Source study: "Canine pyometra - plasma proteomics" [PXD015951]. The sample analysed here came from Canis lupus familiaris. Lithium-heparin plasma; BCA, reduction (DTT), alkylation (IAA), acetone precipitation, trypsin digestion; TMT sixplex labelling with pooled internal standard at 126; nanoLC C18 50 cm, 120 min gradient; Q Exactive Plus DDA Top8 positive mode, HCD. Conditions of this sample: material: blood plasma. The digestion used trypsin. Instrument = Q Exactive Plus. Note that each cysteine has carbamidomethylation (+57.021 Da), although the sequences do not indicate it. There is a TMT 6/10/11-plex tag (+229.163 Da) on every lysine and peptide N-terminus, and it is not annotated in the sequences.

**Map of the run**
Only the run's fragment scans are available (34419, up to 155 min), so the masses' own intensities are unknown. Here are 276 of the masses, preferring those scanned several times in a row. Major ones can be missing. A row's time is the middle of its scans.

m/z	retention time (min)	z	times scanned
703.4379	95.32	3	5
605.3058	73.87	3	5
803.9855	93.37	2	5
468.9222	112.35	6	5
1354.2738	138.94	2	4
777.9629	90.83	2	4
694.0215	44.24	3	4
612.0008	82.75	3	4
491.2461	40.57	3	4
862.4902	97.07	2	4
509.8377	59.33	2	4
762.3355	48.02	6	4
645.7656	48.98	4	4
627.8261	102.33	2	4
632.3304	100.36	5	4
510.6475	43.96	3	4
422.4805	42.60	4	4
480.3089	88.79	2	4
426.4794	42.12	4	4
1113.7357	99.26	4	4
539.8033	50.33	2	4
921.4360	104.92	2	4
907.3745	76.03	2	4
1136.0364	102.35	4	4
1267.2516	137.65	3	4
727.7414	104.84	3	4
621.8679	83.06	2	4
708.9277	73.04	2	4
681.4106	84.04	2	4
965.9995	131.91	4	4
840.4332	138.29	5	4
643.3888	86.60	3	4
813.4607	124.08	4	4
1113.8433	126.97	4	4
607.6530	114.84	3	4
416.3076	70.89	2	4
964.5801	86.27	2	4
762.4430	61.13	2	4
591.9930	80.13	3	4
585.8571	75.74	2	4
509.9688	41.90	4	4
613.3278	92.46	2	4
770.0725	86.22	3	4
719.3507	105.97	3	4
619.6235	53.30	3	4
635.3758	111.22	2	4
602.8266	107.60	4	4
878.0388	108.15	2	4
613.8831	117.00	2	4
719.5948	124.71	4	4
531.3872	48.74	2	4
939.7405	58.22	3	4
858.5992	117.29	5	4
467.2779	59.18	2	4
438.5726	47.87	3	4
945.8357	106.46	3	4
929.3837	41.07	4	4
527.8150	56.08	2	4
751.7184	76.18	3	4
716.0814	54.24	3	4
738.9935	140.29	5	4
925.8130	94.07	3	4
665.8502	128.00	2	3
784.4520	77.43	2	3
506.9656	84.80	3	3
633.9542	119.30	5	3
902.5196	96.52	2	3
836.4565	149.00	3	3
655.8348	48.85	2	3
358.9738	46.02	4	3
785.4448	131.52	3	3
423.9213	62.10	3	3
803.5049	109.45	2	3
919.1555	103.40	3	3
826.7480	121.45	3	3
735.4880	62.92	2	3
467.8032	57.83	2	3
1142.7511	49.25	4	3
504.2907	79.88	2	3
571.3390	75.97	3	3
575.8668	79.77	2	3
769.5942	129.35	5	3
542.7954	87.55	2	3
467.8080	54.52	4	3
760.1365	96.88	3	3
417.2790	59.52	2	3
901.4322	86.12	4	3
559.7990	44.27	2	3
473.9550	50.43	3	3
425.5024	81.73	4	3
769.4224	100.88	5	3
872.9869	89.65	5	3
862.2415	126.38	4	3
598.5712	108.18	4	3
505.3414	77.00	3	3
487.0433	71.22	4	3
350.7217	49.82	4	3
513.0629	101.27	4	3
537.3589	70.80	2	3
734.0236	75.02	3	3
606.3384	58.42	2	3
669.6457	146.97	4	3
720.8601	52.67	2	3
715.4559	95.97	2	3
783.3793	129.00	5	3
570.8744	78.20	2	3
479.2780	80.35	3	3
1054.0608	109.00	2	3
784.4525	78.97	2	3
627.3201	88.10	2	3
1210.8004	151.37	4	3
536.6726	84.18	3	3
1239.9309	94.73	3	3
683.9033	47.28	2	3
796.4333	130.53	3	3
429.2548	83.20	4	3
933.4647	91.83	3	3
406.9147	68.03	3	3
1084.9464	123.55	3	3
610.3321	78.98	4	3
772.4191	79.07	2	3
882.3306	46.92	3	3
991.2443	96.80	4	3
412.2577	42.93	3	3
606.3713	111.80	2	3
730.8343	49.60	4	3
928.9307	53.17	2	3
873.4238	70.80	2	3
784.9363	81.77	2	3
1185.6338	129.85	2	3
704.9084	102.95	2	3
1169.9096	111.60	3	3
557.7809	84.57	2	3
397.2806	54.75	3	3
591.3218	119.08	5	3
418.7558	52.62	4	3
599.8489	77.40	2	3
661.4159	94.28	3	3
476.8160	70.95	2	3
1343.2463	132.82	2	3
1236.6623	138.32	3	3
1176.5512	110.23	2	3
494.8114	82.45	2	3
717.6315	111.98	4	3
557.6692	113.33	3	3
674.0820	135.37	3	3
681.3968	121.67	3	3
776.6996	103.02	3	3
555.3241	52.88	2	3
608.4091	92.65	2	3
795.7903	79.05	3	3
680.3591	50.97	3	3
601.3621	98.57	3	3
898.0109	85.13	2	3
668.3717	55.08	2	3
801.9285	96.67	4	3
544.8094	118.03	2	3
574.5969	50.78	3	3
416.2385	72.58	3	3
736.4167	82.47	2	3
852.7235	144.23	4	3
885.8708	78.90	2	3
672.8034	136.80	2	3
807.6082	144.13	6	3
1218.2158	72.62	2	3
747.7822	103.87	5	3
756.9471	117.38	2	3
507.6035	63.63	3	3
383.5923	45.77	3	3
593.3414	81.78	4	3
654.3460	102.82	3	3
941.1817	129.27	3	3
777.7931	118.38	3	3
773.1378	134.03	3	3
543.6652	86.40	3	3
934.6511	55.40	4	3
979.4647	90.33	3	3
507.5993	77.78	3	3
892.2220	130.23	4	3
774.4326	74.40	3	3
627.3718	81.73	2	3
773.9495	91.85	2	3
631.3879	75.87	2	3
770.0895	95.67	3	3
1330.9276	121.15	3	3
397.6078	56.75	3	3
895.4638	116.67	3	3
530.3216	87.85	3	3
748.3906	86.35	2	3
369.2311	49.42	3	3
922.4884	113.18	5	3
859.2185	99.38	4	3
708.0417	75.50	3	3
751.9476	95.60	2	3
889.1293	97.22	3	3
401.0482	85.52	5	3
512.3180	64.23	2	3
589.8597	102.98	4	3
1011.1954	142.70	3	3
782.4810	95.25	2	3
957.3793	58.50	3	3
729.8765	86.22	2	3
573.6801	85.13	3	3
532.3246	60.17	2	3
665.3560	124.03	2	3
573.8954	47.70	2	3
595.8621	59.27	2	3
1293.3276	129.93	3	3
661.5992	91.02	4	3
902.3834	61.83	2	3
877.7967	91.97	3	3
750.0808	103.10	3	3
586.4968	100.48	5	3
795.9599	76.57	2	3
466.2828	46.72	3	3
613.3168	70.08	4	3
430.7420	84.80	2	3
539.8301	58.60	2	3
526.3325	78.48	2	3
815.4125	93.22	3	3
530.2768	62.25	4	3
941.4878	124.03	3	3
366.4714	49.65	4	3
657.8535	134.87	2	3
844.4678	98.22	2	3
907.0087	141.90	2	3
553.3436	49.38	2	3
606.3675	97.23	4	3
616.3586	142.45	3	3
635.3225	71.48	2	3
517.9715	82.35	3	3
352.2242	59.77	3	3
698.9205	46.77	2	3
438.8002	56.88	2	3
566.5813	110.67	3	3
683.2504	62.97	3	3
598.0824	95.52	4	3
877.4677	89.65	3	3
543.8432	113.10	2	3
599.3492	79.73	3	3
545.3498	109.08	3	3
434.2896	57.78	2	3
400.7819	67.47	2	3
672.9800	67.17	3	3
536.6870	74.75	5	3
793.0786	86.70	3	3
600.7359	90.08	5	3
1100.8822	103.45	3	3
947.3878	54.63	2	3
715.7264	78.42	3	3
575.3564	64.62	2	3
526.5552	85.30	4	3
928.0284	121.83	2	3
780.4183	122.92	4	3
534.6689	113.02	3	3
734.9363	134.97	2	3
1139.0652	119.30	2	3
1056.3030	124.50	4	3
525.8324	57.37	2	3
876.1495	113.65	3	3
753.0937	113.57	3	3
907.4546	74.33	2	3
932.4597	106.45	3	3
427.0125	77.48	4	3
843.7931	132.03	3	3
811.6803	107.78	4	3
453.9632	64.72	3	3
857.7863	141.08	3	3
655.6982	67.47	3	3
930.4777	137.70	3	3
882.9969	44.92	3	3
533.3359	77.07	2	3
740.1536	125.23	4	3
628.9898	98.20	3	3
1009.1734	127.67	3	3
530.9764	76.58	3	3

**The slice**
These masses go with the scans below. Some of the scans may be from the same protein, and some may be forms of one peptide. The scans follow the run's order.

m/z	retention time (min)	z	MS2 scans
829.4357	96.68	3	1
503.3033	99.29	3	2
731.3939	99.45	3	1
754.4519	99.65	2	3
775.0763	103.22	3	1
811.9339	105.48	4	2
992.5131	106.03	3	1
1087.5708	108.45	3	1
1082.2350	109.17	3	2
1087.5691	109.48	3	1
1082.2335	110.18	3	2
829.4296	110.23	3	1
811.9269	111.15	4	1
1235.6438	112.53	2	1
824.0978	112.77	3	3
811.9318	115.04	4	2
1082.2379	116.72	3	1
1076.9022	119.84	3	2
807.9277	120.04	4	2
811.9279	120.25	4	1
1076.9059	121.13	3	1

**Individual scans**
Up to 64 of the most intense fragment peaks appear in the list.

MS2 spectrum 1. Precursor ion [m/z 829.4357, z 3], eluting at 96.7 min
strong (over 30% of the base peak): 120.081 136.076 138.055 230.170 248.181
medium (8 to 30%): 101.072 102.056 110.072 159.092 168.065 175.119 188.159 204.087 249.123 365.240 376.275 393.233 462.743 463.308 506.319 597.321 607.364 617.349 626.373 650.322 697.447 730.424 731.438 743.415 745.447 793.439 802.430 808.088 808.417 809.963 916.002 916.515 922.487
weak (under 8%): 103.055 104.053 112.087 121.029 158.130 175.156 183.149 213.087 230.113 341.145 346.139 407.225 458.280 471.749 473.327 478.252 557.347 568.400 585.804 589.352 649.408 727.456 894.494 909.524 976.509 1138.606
Ion assignments: b1 (393.233), b2 (506.319), b3 (607.364), b4 (793.439), b5 (922.487), b8²⁺ (745.447), b9²⁺ (809.963), b11²⁺ (916.002), y2-CH4SO (249.123), b3-H2O (589.352), a1 (365.240), a5 (894.494), parent-CH4SO³⁺ (808.088), internal PDQ (341.145), internal PLK (568.400), internal EPLK (697.447), internal PLKEPD (909.524), immonium Q (101.072), immonium E (102.056), immonium M (104.053), immonium F (120.081), immonium Y (136.076), immonium W (159.092), cleaved tag (230.170), parent-CH4SO³⁺ isotope (808.417)
Proposed sequence: YLTWEPLKEPDQTNM[+15.9949]F
Probability: 90%

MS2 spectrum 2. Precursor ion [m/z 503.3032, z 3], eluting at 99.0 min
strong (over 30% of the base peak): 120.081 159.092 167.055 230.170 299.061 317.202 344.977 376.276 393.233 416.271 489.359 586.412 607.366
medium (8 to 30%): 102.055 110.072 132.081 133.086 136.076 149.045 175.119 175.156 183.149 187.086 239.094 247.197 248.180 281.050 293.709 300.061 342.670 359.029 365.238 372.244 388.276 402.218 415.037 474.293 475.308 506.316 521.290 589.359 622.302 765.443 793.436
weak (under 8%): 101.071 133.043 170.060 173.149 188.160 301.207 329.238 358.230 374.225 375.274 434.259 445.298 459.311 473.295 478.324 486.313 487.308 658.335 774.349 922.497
Compared with scan 1, this peptide measures about 978.40 Da lighter. The peaks in common include scan 1's b1, b2, b3 and b4.
Ion assignments: y1 (376.276), y2 (489.359), y3 (586.412), y3²⁺ (293.709), y4²⁺ (358.230), b1 (393.233), b2 (506.316), b3 (607.366), b4 (793.436), b3-H2O (589.359), a1 (365.238), a2 (478.324), a4 (765.443), immonium E (102.055), immonium Y (136.076), immonium W (159.092), cleaved tag (230.170)
Proposed sequence: YLTWEPLK
Probability: 99%

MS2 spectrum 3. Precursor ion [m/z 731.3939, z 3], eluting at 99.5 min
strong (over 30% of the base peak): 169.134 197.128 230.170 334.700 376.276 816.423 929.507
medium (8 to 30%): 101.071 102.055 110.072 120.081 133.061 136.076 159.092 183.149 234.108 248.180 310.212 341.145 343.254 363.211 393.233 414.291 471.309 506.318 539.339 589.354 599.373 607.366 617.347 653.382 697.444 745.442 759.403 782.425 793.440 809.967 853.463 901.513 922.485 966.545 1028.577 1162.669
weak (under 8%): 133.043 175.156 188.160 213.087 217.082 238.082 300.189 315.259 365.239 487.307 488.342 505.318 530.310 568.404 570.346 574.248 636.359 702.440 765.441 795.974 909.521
Against scan 2, this peptide measures about 684.27 Da heavier. Recurring here: that scan's b1, b2, b3 and b4.
Ion assignments: y1 (133.061), y2 (234.108), y5 (574.248), b1 (393.233), b2 (506.318), b3 (607.366), b4 (793.440), b5 (922.485), b8²⁺ (745.442), b9²⁺ (809.967), y2-NH3 (217.082), b3-H2O (589.354), a1 (365.239), internal PDQ (341.145), internal PLK (568.404), internal EPLK (697.444), internal PLKEPD (909.521), immonium Q (101.071), immonium E (102.055), immonium Y (136.076), immonium W (159.092), cleaved tag (230.170)
Proposed sequence: YLTWEPLKEPDQTN
Probability: 99%

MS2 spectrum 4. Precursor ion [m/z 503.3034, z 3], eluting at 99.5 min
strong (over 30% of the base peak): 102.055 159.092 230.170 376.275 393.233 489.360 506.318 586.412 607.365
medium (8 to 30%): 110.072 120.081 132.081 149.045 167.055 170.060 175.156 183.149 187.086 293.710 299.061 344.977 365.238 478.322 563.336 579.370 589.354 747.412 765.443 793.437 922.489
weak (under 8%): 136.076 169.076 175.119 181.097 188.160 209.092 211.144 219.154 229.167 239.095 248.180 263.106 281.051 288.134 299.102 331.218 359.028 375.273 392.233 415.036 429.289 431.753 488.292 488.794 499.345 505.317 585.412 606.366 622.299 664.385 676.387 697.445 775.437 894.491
Same precursor as scan 2. The peaks in common include that scan's b1, b2, b3, b4, y1, y2, y3 and y3²⁺.
Ion assignments: y1 (376.275), y2 (489.360), y3 (586.412), y3²⁺ (293.710), b1 (393.233), b2 (506.318), b3 (607.365), b4 (793.437), b5 (922.489), y4-H2O (697.445), b3-H2O (589.354), b4-H2O (775.437), a1 (365.238), a2 (478.322), a3 (579.370), a5 (894.491), internal PL-CO (183.149), internal PL (211.144), internal TW (288.134), immonium E (102.055), immonium Y (136.076), immonium W (159.092), cleaved tag (230.170)
Proposed sequence: YLTWEPLK
Probability: 99%

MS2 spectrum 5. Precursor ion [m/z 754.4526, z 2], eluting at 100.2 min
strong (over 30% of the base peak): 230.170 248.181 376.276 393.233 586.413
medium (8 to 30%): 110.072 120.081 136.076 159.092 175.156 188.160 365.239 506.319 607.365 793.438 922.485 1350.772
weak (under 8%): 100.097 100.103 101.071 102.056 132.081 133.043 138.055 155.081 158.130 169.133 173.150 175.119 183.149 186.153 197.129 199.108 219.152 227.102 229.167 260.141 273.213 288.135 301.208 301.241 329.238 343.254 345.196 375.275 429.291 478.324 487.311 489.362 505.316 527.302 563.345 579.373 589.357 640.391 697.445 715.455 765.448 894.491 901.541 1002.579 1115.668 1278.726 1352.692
Same neutral mass as scan 4, in a different charge state. Recurring here: scan 4's b1, b2, b3, b4, b5, y1, y2 and y3.
Ion assignments: y1 (376.276), y2 (489.362), y3 (586.413), y4 (715.455), y5 (901.541), y6 (1002.579), y7 (1115.668), b1 (393.233), b2 (506.319), b3 (607.365), b4 (793.438), b5 (922.485), y4-H2O (697.445), b3-H2O (589.357), a1 (365.239), a2 (478.324), a3 (579.373), a4 (765.448), a5 (894.491), internal EP-CO (199.108), internal EP (227.102), internal TW-CO (260.141), internal TW (288.135), immonium E (102.056), immonium Y (136.076), immonium W (159.092), cleaved tag (230.170)
Proposed sequence: YLTWEPLK
Probability: 99%

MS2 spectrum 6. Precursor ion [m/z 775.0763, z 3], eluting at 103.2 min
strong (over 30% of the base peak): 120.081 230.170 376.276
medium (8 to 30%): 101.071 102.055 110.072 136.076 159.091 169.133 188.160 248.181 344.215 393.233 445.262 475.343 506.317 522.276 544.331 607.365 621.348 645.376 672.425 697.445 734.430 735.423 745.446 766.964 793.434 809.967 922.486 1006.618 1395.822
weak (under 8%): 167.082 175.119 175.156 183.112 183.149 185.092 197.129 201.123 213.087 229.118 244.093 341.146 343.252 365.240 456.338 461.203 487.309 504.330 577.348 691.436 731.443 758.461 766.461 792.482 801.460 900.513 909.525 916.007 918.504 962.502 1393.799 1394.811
Against scan 3, the neutral mass is about 131.05 Da heavier. The peaks in common include that scan's b1, b2, b3, b5, b8²⁺ and b9²⁺.
Ion assignments: b1 (393.233), b2 (506.317), b3 (607.365), b5 (922.486), b8²⁺ (745.446), b9²⁺ (809.967), b11²⁺ (916.007), a1 (365.240), immonium Q (101.071), immonium E (102.055), immonium Y (136.076), immonium W (159.091), cleaved tag (230.170)
Proposed sequence: YLTWEPLKEPDQTNM
Probability: 85%
Competing matches: anything else, probability 15%

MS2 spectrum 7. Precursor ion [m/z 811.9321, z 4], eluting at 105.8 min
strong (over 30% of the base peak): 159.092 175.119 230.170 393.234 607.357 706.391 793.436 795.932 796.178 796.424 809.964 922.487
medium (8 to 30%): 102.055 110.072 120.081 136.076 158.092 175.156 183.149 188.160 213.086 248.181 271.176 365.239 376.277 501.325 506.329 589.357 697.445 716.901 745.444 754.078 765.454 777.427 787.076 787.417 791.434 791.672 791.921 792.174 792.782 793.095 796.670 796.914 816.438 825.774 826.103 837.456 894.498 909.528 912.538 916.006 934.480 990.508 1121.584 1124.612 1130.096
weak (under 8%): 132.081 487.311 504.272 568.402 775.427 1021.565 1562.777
Against scan 1, the neutral mass is about 758.41 Da heavier. The peaks in common include scan 1's b1, b5, b8²⁺, b9²⁺ and b11²⁺.
Ion assignments: y1 (175.119), y6 (706.391), y7 (777.427), b1 (393.234), b5 (922.487), b8²⁺ (745.444), b9²⁺ (809.964), b11²⁺ (916.006), y1-NH3 (158.092), y2-NH3 (271.176), b3-H2O (589.357), b4-H2O (775.427), a1 (365.239), internal PD (213.086), internal PLK (568.402), internal EPLK (697.445), internal PLKEPD (909.528), immonium E (102.055), immonium F (120.081), immonium Y (136.076), immonium W (159.092), cleaved tag (230.170)
Proposed sequence: YLTWEPLKEPDQTNM[+15.9949]FAVTSMLR
Probability: 90%

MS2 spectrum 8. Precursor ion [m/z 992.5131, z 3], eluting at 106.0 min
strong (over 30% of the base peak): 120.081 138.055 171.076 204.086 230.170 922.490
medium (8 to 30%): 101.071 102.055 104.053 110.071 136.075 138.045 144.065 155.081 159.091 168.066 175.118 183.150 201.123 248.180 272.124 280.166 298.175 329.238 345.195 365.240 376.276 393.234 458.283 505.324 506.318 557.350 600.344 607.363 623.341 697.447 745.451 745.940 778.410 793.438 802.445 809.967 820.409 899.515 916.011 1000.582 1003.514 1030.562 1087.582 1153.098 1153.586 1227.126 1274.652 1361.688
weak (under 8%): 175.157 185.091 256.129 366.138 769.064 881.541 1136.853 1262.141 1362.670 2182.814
Against scan 7, the neutral mass is about 269.18 Da lighter. Shared peaks include scan 7's b1, b5, b8²⁺, b9²⁺ and b11²⁺.
Ion assignments: b1 (393.234), b2 (506.318), b3 (607.363), b4 (793.438), b5 (922.490), b8²⁺ (745.451), b9²⁺ (809.967), b11²⁺ (916.011), b13²⁺ (1030.562), b14²⁺ (1087.582), b15²⁺ (1153.098), b17²⁺ (1262.141), a1 (365.240), internal EPLK (697.447), immonium Q (101.071), immonium E (102.055), immonium M (104.053), immonium F (120.081), immonium Y (136.075), immonium W (159.091), cleaved tag (230.170)
Proposed sequence: YLTWEPLKEPDQTNMFAVTSM[+15.9949]
Probability: 80%
Competing matches: YLTWEPLKEPDQTNM[+15.9949]FAVTSM, probability 10%

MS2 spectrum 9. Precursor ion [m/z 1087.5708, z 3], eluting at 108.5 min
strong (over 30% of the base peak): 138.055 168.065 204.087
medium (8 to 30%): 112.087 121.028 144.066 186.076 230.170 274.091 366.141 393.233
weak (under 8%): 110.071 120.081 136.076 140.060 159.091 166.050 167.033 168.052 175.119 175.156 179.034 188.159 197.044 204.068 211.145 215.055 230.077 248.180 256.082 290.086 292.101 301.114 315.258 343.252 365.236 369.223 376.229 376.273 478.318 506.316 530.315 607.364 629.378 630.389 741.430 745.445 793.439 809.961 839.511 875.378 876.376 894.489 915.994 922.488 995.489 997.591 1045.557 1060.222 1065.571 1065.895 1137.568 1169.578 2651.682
Compared with scan 7, the neutral mass is about 15.99 Da heavier. The peaks in common include that scan's b1, b5, b8²⁺, b9²⁺, b11²⁺ and y1.
Ion assignments: y1 (175.119), b1 (393.233), b2 (506.316), b3 (607.364), b4 (793.439), b5 (922.488), b8²⁺ (745.445), b9²⁺ (809.961), b11²⁺ (915.994), y10-CH4SO (1137.568), a1 (365.236), a2 (478.318), a5 (894.489), immonium R-NH3 (112.087), immonium F (120.081), immonium Y (136.076), immonium W (159.091), cleaved tag (230.170)
Proposed sequence: YLTWEPLKEPDQTNM[+15.9949]FAVTSM[+15.9949]LR
Probability: 90%

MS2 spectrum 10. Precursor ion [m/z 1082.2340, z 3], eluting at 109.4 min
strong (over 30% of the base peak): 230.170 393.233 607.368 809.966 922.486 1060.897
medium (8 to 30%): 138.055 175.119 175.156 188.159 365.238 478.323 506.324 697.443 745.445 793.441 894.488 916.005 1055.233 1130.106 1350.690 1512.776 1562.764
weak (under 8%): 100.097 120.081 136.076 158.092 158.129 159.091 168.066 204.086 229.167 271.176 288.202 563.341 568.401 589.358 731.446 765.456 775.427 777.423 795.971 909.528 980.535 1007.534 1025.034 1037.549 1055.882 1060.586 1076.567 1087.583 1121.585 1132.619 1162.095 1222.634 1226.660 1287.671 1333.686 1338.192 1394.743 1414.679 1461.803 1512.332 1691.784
Same neutral mass as scan 7, at another charge, but 4 min later. The peaks in common include that scan's b1, b5, b8²⁺, b9²⁺, b11²⁺, y1 and y7.
Ion assignments: y1 (175.119), y2 (288.202), y7 (777.423), y12 (1414.679), y18²⁺ (1162.095), b1 (393.233), b3 (607.368), b4 (793.441), b5 (922.486), b7 (1132.619), b8²⁺ (745.445), b9²⁺ (809.966), b11²⁺ (916.005), b14²⁺ (1087.583), y1-NH3 (158.092), y2-NH3 (271.176), y9-CH4SO (1007.534), y12-CH4SO (1350.690), y14-CH4SO (1562.764), y18-CH4SO²⁺ (1130.106), b3-H2O (589.358), b4-H2O (775.427), a1 (365.238), a2 (478.323), a5 (894.488), parent-CH4SO³⁺ (1060.897), internal PLK (568.401), internal EPLK (697.443), internal PLKEPD (909.528), immonium F (120.081), immonium Y (136.076), immonium W (159.091), cleaved tag (230.170)
Proposed sequence: YLTWEPLKEPDQTNM[+15.9949]FAVTSMLR
Probability: 98%

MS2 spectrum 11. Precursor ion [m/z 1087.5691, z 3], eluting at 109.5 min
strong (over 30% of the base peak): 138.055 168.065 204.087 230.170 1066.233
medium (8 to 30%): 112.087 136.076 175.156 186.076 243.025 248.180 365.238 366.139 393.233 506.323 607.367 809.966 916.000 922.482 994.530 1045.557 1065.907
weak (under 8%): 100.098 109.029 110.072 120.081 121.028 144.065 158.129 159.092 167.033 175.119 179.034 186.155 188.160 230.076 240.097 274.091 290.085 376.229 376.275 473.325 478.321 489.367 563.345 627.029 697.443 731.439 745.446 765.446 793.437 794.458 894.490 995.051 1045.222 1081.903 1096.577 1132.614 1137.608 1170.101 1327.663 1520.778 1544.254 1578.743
The same precursor as scan 9. The peaks in common include that scan's b2, b3, b4, b5, b8²⁺, b9²⁺, b11²⁺ and y1.
Ion assignments: y1 (175.119), y18²⁺ (1170.101), y20²⁺ (1327.663), b1 (393.233), b2 (506.323), b3 (607.367), b4 (793.437), b5 (922.482), b7 (1132.614), b8²⁺ (745.446), b9²⁺ (809.966), b11²⁺ (916.000), a1 (365.238), a2 (478.321), a4 (765.446), a5 (894.490), parent-CH4SO³⁺ (1066.233), parent-NH3³⁺ (1081.903), internal EPLK (697.443), immonium R-NH3 (112.087), immonium F (120.081), immonium Y (136.076), immonium W (159.092), cleaved tag (230.170)
Proposed sequence: YLTWEPLKEPDQTNM[+15.9949]FAVTSM[+15.9949]LR
Probability: 90%

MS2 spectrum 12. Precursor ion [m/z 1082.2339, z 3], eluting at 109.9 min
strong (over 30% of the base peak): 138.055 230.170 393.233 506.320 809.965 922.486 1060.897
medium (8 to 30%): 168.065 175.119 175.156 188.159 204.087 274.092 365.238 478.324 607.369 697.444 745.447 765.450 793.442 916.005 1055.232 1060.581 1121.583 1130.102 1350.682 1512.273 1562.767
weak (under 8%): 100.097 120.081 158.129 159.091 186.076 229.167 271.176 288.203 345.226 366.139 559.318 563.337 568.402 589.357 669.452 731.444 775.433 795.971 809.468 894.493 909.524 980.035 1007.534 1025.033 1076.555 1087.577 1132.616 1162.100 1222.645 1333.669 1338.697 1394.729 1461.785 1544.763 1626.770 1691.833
The same precursor as scan 10. Recurring here: scan 10's b7, b8²⁺, b9²⁺, b11²⁺, b14²⁺, y1, y2 and y18²⁺.
Ion assignments: y1 (175.119), y2 (288.203), y14 (1626.770), y18²⁺ (1162.100), b1 (393.233), b2 (506.320), b3 (607.369), b4 (793.442), b5 (922.486), b7 (1132.616), b8²⁺ (745.447), b9²⁺ (809.965), b11²⁺ (916.005), b12²⁺ (980.035), b14²⁺ (1087.577), y2-NH3 (271.176), y9-CH4SO (1007.534), y10-CH4SO (1121.583), y12-CH4SO (1350.682), y14-CH4SO (1562.767), y18-CH4SO²⁺ (1130.102), b3-H2O (589.357), b4-H2O (775.433), a1 (365.238), a2 (478.324), a4 (765.450), a5 (894.493), parent-CH4SO³⁺ (1060.897), parent-NH3³⁺ (1076.555), internal PLK (568.402), internal EPLK (697.444), internal PLKEPD (909.524), immonium F (120.081), immonium W (159.091), cleaved tag (230.170)
Proposed sequence: YLTWEPLKEPDQTNM[+15.9949]FAVTSMLR
Probability: 75%
Competing matches: YLTWEPLKEPDQTNMFAVTSM[+15.9949]LR, probability 25%

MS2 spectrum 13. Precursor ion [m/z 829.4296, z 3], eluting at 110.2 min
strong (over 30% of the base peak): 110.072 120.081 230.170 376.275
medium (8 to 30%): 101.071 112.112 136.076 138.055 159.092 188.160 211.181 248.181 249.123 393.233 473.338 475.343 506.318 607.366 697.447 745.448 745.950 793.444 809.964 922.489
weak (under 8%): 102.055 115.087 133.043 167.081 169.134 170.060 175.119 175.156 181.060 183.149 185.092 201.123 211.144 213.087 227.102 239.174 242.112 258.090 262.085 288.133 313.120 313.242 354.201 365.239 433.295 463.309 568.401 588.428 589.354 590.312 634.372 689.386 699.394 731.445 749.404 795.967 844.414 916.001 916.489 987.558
The same precursor as scan 1, but 14 min later. Recurring here: that scan's b1, b2, b3, b4, b5, b8²⁺, b9²⁺ and b11²⁺.
Ion assignments: y2 (313.120), b1 (393.233), b2 (506.318), b3 (607.366), b4 (793.444), b5 (922.489), b8²⁺ (745.448), b9²⁺ (809.964), b11²⁺ (916.001), y2-CH4SO (249.123), b3-H2O (589.354), a1 (365.239), internal PLK (568.401), internal EPLK (697.447), immonium Q (101.071), immonium E (102.055), immonium F (120.081), immonium Y (136.076), immonium W (159.092), cleaved tag (230.170), b8²⁺ isotope (745.950)
Proposed sequence: YLTWEPLKEPDQTNM[+15.9949]F
Probability: 99%

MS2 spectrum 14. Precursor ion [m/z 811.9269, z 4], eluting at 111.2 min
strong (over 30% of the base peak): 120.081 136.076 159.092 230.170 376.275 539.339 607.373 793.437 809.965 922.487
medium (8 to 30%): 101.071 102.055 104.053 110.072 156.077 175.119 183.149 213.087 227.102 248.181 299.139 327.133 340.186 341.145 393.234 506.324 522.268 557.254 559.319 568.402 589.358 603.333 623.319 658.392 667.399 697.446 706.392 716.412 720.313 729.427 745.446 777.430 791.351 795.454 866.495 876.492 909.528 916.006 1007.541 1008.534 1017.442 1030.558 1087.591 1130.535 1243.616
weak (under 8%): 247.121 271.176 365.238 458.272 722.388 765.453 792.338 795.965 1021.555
The same neutral mass as scan 10, in a different charge state, but 2 min later. A modification may sit on another residue here, which would move the fragments between the two sites. Shared peaks include that scan's b1, b4, b5, b8²⁺, b9²⁺, b11²⁺, b14²⁺ and y1.
Ion assignments: y1 (175.119), y4 (522.268), y5 (623.319), y6 (722.388), b1 (393.234), b2 (506.324), b4 (793.437), b5 (922.487), b8²⁺ (745.446), b9²⁺ (809.965), b11²⁺ (916.006), b13²⁺ (1030.558), b14²⁺ (1087.591), y2-NH3 (271.176), y4-CH4SO (458.272), y5-CH4SO (559.319), y6-CH4SO (658.392), y7-CH4SO (729.427), y8-CH4SO (876.492), y9-CH4SO (1007.541), b3-H2O (589.358), b13-H2O²⁺ (1021.555), a1 (365.238), a4 (765.453), internal PD (213.087), internal EP (227.102), internal EPL (340.186), internal PDQ (341.145), internal PLK (568.402), internal EPLK (697.446), internal PLKEPD (909.528), immonium Q (101.071), immonium E (102.055), immonium M (104.053), immonium F (120.081), immonium Y (136.076), immonium W (159.092), cleaved tag (230.170)
Proposed sequence: YLTWEPLKEPDQTNMFAVTSM[+15.9949]LR
Probability: 60%
Competing matches: YLTWEPLKEPDQTNM[+15.9949]FAVTSMLR, probability 35%

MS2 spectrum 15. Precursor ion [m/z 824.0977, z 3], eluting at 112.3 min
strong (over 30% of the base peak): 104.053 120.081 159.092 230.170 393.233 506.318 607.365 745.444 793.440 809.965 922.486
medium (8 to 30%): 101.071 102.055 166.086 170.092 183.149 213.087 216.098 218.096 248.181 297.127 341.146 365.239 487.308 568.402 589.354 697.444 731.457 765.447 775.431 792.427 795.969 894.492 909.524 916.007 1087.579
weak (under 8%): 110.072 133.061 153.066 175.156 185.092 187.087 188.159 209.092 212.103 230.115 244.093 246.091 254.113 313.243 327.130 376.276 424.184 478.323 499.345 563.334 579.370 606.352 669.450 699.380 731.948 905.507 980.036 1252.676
Compared with scan 13, the neutral mass is about 16.00 Da lighter. Shared peaks include that scan's b1, b2, b3, b4, b5, b8²⁺, b9²⁺ and b11²⁺. Shifted by that mass: that scan's y2 to 297.127.
Ion assignments: y1 (166.086), y2 (297.127), b1 (393.233), b2 (506.318), b3 (607.365), b4 (793.440), b5 (922.486), b8²⁺ (745.444), b9²⁺ (809.965), b11²⁺ (916.007), b12²⁺ (980.036), b14²⁺ (1087.579), b3-H2O (589.354), b4-H2O (775.431), a1 (365.239), a2 (478.323), a3 (579.370), a4 (765.447), a5 (894.492), internal PD-CO (185.092), internal QT-H2O (212.103), internal PD (213.087), internal TN (216.098), internal NM-CO (218.096), internal QT (230.115), internal DQ (244.093), internal NM (246.091), internal PDQ (341.146), internal KE (487.308), internal PLK (568.402), internal EPLK (697.444), internal PLKEPD (909.524), immonium Q (101.071), immonium E (102.055), immonium M (104.053), immonium F (120.081), immonium W (159.092), cleaved tag (230.170)
Proposed sequence: YLTWEPLKEPDQTNMF
Probability: 99%

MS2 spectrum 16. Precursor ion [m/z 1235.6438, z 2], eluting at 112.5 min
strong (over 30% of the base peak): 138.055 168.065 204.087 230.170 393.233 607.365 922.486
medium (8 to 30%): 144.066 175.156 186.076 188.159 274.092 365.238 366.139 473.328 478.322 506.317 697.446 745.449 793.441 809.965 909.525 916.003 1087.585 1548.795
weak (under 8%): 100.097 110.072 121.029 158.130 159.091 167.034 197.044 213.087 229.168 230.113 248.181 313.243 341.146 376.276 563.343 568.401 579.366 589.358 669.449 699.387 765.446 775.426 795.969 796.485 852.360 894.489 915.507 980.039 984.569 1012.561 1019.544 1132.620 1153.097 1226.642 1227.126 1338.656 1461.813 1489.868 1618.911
The same neutral mass as scan 15, in a different charge state and at about the same time. The peaks in common include scan 15's b3, b4, b5, b8²⁺, b9²⁺, b11²⁺, b12²⁺ and b14²⁺.
Ion assignments: y7 (852.360), y9 (1338.656), y11 (1548.795), b1 (393.233), b2 (506.317), b3 (607.365), b4 (793.441), b5 (922.486), b6 (1019.544), b7 (1132.620), b8 (1489.868), b8²⁺ (745.449), b9 (1618.911), b9²⁺ (809.965), b11²⁺ (916.003), b12²⁺ (980.039), b14²⁺ (1087.585), b15²⁺ (1153.097), b3-H2O (589.358), b4-H2O (775.426), a1 (365.238), a2 (478.322), a3 (579.366), a4 (765.446), a5 (894.489), parent-H2O²⁺ (1226.642), parent-NH3²⁺ (1227.126), internal PD (213.087), internal QT (230.113), internal PDQ (341.146), internal PLK (568.401), internal EPLK (697.446), internal KEPD (699.387), internal PLKEPD (909.525), immonium W (159.091), cleaved tag (230.170)
Proposed sequence: YLTWEPLKEPDQTNMF
Probability: 99%

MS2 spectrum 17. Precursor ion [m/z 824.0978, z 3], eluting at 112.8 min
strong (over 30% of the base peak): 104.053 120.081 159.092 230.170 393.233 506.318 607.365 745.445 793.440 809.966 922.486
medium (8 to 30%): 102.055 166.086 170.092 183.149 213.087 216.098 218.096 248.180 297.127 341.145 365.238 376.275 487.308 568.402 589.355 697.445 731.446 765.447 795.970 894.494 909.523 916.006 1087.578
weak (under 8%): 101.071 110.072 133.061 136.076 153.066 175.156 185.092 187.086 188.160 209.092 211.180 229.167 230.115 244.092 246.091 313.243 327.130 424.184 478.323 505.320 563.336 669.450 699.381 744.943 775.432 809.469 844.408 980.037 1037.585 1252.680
The same precursor as scan 15. Shared peaks include that scan's b5, b8²⁺, b9²⁺, b11²⁺, b12²⁺, b14²⁺, y1 and y2.
Ion assignments: y1 (166.086), y2 (297.127), b1 (393.233), b2 (506.318), b3 (607.365), b4 (793.440), b5 (922.486), b8²⁺ (745.445), b9²⁺ (809.966), b11²⁺ (916.006), b12²⁺ (980.037), b14²⁺ (1087.578), b3-H2O (589.355), b4-H2O (775.432), a1 (365.238), a2 (478.323), a4 (765.447), a5 (894.494), internal PD-CO (185.092), internal PD (213.087), internal TN (216.098), internal NM-CO (218.096), internal QT (230.115), internal DQ (244.092), internal NM (246.091), internal PDQ (341.145), internal KE (487.308), internal PLK (568.402), internal EPLK (697.445), internal PLKEPD (909.523), immonium Q (101.071), immonium E (102.055), immonium M (104.053), immonium F (120.081), immonium Y (136.076), immonium W (159.092), cleaved tag (230.170)
Proposed sequence: YLTWEPLKEPDQTNMF
Probability: 99%

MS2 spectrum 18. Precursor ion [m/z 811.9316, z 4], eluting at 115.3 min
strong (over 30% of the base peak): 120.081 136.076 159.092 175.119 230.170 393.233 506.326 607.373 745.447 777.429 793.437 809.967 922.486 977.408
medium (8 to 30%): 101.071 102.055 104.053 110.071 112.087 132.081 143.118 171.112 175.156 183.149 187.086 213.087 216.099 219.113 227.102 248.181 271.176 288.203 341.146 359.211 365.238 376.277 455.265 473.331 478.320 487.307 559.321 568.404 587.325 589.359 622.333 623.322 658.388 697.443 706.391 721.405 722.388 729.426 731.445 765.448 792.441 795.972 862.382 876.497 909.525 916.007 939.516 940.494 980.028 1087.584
Same precursor as scan 7, but 10 min later. A modification may sit on another residue here, which would move the fragments between the two sites. Recurring here: that scan's b1, b5, b8²⁺, b9²⁺, b11²⁺ and y1.
Ion assignments: y1 (175.119), y2 (288.203), y5 (623.322), y6 (722.388), y8 (940.494), b1 (393.233), b2 (506.326), b3 (607.373), b4 (793.437), b5 (922.486), b8²⁺ (745.447), b9²⁺ (809.967), b11²⁺ (916.007), b12²⁺ (980.028), b14²⁺ (1087.584), y2-NH3 (271.176), y5-CH4SO (559.321), y6-CH4SO (658.388), y7-CH4SO (729.426), y8-CH4SO (876.497), b3-H2O (589.359), a1 (365.238), a2 (478.320), a4 (765.448), internal AV-CO (143.118), internal AV (171.112), internal PD (213.087), internal TN (216.099), internal FA (219.113), internal EP (227.102), internal PDQ (341.146), internal KE (487.307), internal PLK (568.404), internal EPLK (697.443), internal PLKEPD (909.525), immonium Q (101.071), immonium E (102.055), immonium M (104.053), immonium R-NH3 (112.087), immonium F (120.081), immonium Y (136.076), immonium W (159.092), cleaved tag (230.170)
Proposed sequence: YLTWEPLKEPDQTNMFAVTSM[+15.9949]LR
Probability: 85%
Competing matches: YLTWEPLKEPDQTNM[+15.9949]FAVTSMLR, probability 5%

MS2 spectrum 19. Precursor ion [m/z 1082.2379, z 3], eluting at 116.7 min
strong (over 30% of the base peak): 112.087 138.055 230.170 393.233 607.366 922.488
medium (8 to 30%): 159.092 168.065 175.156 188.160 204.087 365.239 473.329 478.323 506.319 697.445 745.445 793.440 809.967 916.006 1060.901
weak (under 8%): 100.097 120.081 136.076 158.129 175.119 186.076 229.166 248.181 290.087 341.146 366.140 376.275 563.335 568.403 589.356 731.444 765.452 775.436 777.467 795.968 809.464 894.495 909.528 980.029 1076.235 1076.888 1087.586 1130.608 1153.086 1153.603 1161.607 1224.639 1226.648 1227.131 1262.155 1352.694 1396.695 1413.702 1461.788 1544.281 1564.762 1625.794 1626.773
Same neutral mass as scan 18, at another charge. The peaks in common include scan 18's b4, b5, b8²⁺, b9²⁺, b11²⁺, b12²⁺, b14²⁺ and y1.
Ion assignments: y1 (175.119), y14 (1626.773), b1 (393.233), b2 (506.319), b3 (607.366), b4 (793.440), b5 (922.488), b8²⁺ (745.445), b9²⁺ (809.967), b11²⁺ (916.006), b12²⁺ (980.029), b14²⁺ (1087.586), b16²⁺ (1226.648), b17²⁺ (1262.155), y18-NH3²⁺ (1153.603), b3-H2O (589.356), b4-H2O (775.436), a1 (365.239), a2 (478.323), a4 (765.452), a5 (894.495), parent-CH4SO³⁺ (1060.901), parent-H2O³⁺ (1076.235), internal PDQ (341.146), internal PLK (568.403), internal EPLK (697.445), internal PLKEPD (909.528), immonium R-NH3 (112.087), immonium F (120.081), immonium Y (136.076), immonium W (159.092), cleaved tag (230.170)
Proposed sequence: YLTWEPLKEPDQTNMFAVTSM[+15.9949]LR
Probability: 85%
Competing matches: YLTWEPLKEPDQTNM[+15.9949]FAVTSMLR, probability 15%

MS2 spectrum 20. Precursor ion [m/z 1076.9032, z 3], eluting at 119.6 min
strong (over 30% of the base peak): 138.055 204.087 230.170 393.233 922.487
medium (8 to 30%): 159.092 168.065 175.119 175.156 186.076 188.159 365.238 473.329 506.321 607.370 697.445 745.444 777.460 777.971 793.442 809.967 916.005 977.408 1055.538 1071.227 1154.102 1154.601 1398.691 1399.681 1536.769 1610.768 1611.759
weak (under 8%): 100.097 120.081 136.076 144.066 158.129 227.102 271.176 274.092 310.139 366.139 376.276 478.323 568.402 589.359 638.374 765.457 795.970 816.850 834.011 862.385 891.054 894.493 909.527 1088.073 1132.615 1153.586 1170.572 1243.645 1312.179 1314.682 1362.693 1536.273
Relative to scan 10, the neutral mass is about 15.99 Da lighter. The peaks in common include scan 10's b3, b4, b5, b7, b8²⁺, b9²⁺, b11²⁺ and y1. Moved by the same mass, divided by the ion's charge: that scan's y12 to 1398.691, y18²⁺ to 1154.102.
Ion assignments: y1 (175.119), y9 (1055.538), y12 (1398.691), y14 (1610.768), y18²⁺ (1154.102), b1 (393.233), b2 (506.321), b3 (607.370), b4 (793.442), b5 (922.487), b7 (1132.615), b8²⁺ (745.444), b9²⁺ (809.967), b11²⁺ (916.005), y2-NH3 (271.176), b3-H2O (589.359), a1 (365.238), a2 (478.323), a5 (894.493), parent-NH3³⁺ (1071.227), internal PLK (568.402), internal EPLK (697.445), internal PLKEPD (909.527), immonium F (120.081), immonium Y (136.076), immonium W (159.092), cleaved tag (230.170), y18²⁺ isotope (1154.601), y14 isotope (1611.759)
Proposed sequence: YLTWEPLKEPDQTNMFAVTSMLR
Probability: 99%

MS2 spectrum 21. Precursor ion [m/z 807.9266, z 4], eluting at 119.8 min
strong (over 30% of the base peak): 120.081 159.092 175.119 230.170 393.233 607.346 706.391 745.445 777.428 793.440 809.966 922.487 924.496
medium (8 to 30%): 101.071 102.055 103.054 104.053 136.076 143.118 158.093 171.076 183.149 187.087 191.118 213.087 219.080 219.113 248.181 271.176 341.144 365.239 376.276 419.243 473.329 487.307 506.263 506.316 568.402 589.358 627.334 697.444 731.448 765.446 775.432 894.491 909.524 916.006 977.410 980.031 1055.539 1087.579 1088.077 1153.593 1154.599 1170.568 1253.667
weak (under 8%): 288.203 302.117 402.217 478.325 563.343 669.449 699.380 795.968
Same neutral mass as scan 20, in a different charge state and at about the same time. Recurring here: that scan's b2, b4, b5, b8²⁺, b9²⁺, b11²⁺, y1 and y9.
Ion assignments: y1 (175.119), y2 (288.203), y3 (419.243), y6 (706.391), y7 (777.428), y8 (924.496), y9 (1055.539), b1 (393.233), b2 (506.316), b4 (793.440), b5 (922.487), b8²⁺ (745.445), b9²⁺ (809.966), b11²⁺ (916.006), b12²⁺ (980.031), b14²⁺ (1087.579), y1-NH3 (158.093), y2-NH3 (271.176), y3-NH3 (402.217), b3-H2O (589.358), b4-H2O (775.432), a1 (365.239), a2 (478.325), a4 (765.446), a5 (894.491), internal FA-CO (191.118), internal PD (213.087), internal SM (219.080), internal FA (219.113), internal PDQ (341.144), internal KE (487.307), internal PLK (568.402), internal EPLK (697.444), internal PLKEPD (909.524), immonium Q (101.071), immonium E (102.055), immonium M (104.053), immonium F (120.081), immonium Y (136.076), immonium W (159.092), cleaved tag (230.170), b14²⁺ isotope (1088.077)
Proposed sequence: YLTWEPLKEPDQTNMFAVTSMLR
Probability: 99%

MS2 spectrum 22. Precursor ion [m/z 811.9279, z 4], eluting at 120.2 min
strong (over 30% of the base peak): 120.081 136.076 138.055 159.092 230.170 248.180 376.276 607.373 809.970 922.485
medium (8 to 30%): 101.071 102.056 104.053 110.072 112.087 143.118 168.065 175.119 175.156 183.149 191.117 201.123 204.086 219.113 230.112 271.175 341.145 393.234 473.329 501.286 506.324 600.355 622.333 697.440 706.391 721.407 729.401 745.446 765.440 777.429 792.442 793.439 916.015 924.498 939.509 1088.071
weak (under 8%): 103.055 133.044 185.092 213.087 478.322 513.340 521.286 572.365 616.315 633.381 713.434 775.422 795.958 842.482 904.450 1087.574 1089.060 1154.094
The same neutral mass as scan 10, in a different charge state, but 11 min later. Shared peaks include that scan's b4, b5, b8²⁺, b9²⁺, b11²⁺, b14²⁺, y1 and y7.
Ion assignments: y1 (175.119), y6 (706.391), y7 (777.429), y8 (924.498), b1 (393.234), b2 (506.324), b3 (607.373), b4 (793.439), b5 (922.485), b8²⁺ (745.446), b9²⁺ (809.970), b11²⁺ (916.015), b14²⁺ (1087.574), y2-NH3 (271.175), b4-H2O (775.422), a2 (478.322), internal PD-CO (185.092), internal FA-CO (191.117), internal VT (201.123), internal PD (213.087), internal FA (219.113), internal QT (230.112), internal PDQ (341.145), immonium Q (101.071), immonium E (102.056), immonium M (104.053), immonium R-NH3 (112.087), immonium F (120.081), immonium Y (136.076), immonium W (159.092), cleaved tag (230.170), b14²⁺ isotope (1088.071)
Proposed sequence: YLTWEPLKEPDQTNM[+15.9949]FAVTSMLR
Probability: 99%

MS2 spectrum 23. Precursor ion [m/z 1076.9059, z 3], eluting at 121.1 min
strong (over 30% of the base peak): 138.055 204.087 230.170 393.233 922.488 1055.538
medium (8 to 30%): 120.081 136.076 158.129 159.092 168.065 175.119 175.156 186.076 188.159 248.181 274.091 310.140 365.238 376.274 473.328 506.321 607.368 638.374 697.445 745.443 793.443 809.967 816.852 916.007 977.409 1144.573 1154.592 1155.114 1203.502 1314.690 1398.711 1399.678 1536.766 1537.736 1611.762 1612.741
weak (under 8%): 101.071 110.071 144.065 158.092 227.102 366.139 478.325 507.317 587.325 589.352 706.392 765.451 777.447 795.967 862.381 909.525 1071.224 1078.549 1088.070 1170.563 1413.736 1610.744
Same precursor as scan 20, but 2 min later. The peaks in common include that scan's b3, b4, b5, b8²⁺, b9²⁺, b11²⁺, y1 and y9.
Ion assignments: y1 (175.119), y6 (706.392), y9 (1055.538), b1 (393.233), b2 (506.321), b3 (607.368), b4 (793.443), b5 (922.488), b8²⁺ (745.443), b9²⁺ (809.967), b11²⁺ (916.007), y1-NH3 (158.092), b3-H2O (589.352), a1 (365.238), a2 (478.325), a4 (765.451), parent-NH3³⁺ (1071.224), internal EPLK (697.445), internal PLKEPD (909.525), immonium Q (101.071), immonium F (120.081), immonium Y (136.076), immonium W (159.092), cleaved tag (230.170)
Proposed sequence: YLTWEPLKEPDQTNMFAVTSMLR
Probability: 99%

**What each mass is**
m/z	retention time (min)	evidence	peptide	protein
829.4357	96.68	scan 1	YLTWEPLKEPDQTNM[+15.9949]F	Ig-like domain-containing protein (A0A8C0Q611)
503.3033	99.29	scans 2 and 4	YLTWEPLK	Ig-like domain-containing protein (A0A8C0Q611)
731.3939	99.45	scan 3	YLTWEPLKEPDQTN	Ig-like domain-containing protein (A0A8C0Q611)
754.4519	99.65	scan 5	YLTWEPLK	Ig-like domain-containing protein (A0A8C0Q611)
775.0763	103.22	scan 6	YLTWEPLKEPDQTNM	Ig-like domain-containing protein (A0A8C0Q611)
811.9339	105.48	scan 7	YLTWEPLKEPDQTNM[+15.9949]FAVTSMLR	Ig-like domain-containing protein (A0A8C0Q611)
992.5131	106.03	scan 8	YLTWEPLKEPDQTNMFAVTSM[+15.9949] (site uncertain)	Ig-like domain-containing protein (A0A8C0Q611)
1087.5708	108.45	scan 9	YLTWEPLKEPDQTNM[+15.9949]FAVTSM[+15.9949]LR	Ig-like domain-containing protein (A0A8C0Q611)
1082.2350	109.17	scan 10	YLTWEPLKEPDQTNM[+15.9949]FAVTSMLR	Ig-like domain-containing protein (A0A8C0Q611)
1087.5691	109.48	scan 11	YLTWEPLKEPDQTNM[+15.9949]FAVTSM[+15.9949]LR	Ig-like domain-containing protein (A0A8C0Q611)
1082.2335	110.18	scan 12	YLTWEPLKEPDQTNM[+15.9949]FAVTSMLR (site uncertain)	Ig-like domain-containing protein (A0A8C0Q611)
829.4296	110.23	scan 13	YLTWEPLKEPDQTNM[+15.9949]F	Ig-like domain-containing protein (A0A8C0Q611)
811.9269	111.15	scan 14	YLTWEPLKEPDQTNMFAVTSM[+15.9949]LR (site uncertain)	Ig-like domain-containing protein (A0A8C0Q611)
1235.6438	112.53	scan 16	YLTWEPLKEPDQTNMF	Ig-like domain-containing protein (A0A8C0Q611)
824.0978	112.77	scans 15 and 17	YLTWEPLKEPDQTNMF	Ig-like domain-containing protein (A0A8C0Q611)
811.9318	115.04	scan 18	YLTWEPLKEPDQTNMFAVTSM[+15.9949]LR (site uncertain)	Ig-like domain-containing protein (A0A8C0Q611)
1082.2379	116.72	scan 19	YLTWEPLKEPDQTNMFAVTSM[+15.9949]LR (site uncertain)	Ig-like domain-containing protein (A0A8C0Q611)
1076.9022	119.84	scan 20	YLTWEPLKEPDQTNMFAVTSMLR	Ig-like domain-containing protein (A0A8C0Q611)
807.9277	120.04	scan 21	YLTWEPLKEPDQTNMFAVTSMLR	Ig-like domain-containing protein (A0A8C0Q611)
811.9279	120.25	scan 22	YLTWEPLKEPDQTNM[+15.9949]FAVTSMLR	Ig-like domain-containing protein (A0A8C0Q611)
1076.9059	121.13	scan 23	YLTWEPLKEPDQTNMFAVTSMLR	Ig-like domain-containing protein (A0A8C0Q611)

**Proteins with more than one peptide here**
- Scans 1, 2, 3, 4, 5, 6, 7, 8, 9, 10, 11, 12, 13, 14, 15, 16, 17, 18, 19, 20, 21, 22 and 23: 6 peptides of Ig-like domain-containing protein (A0A8C0Q611). These scans cover residues 376-398 of its 452 residues.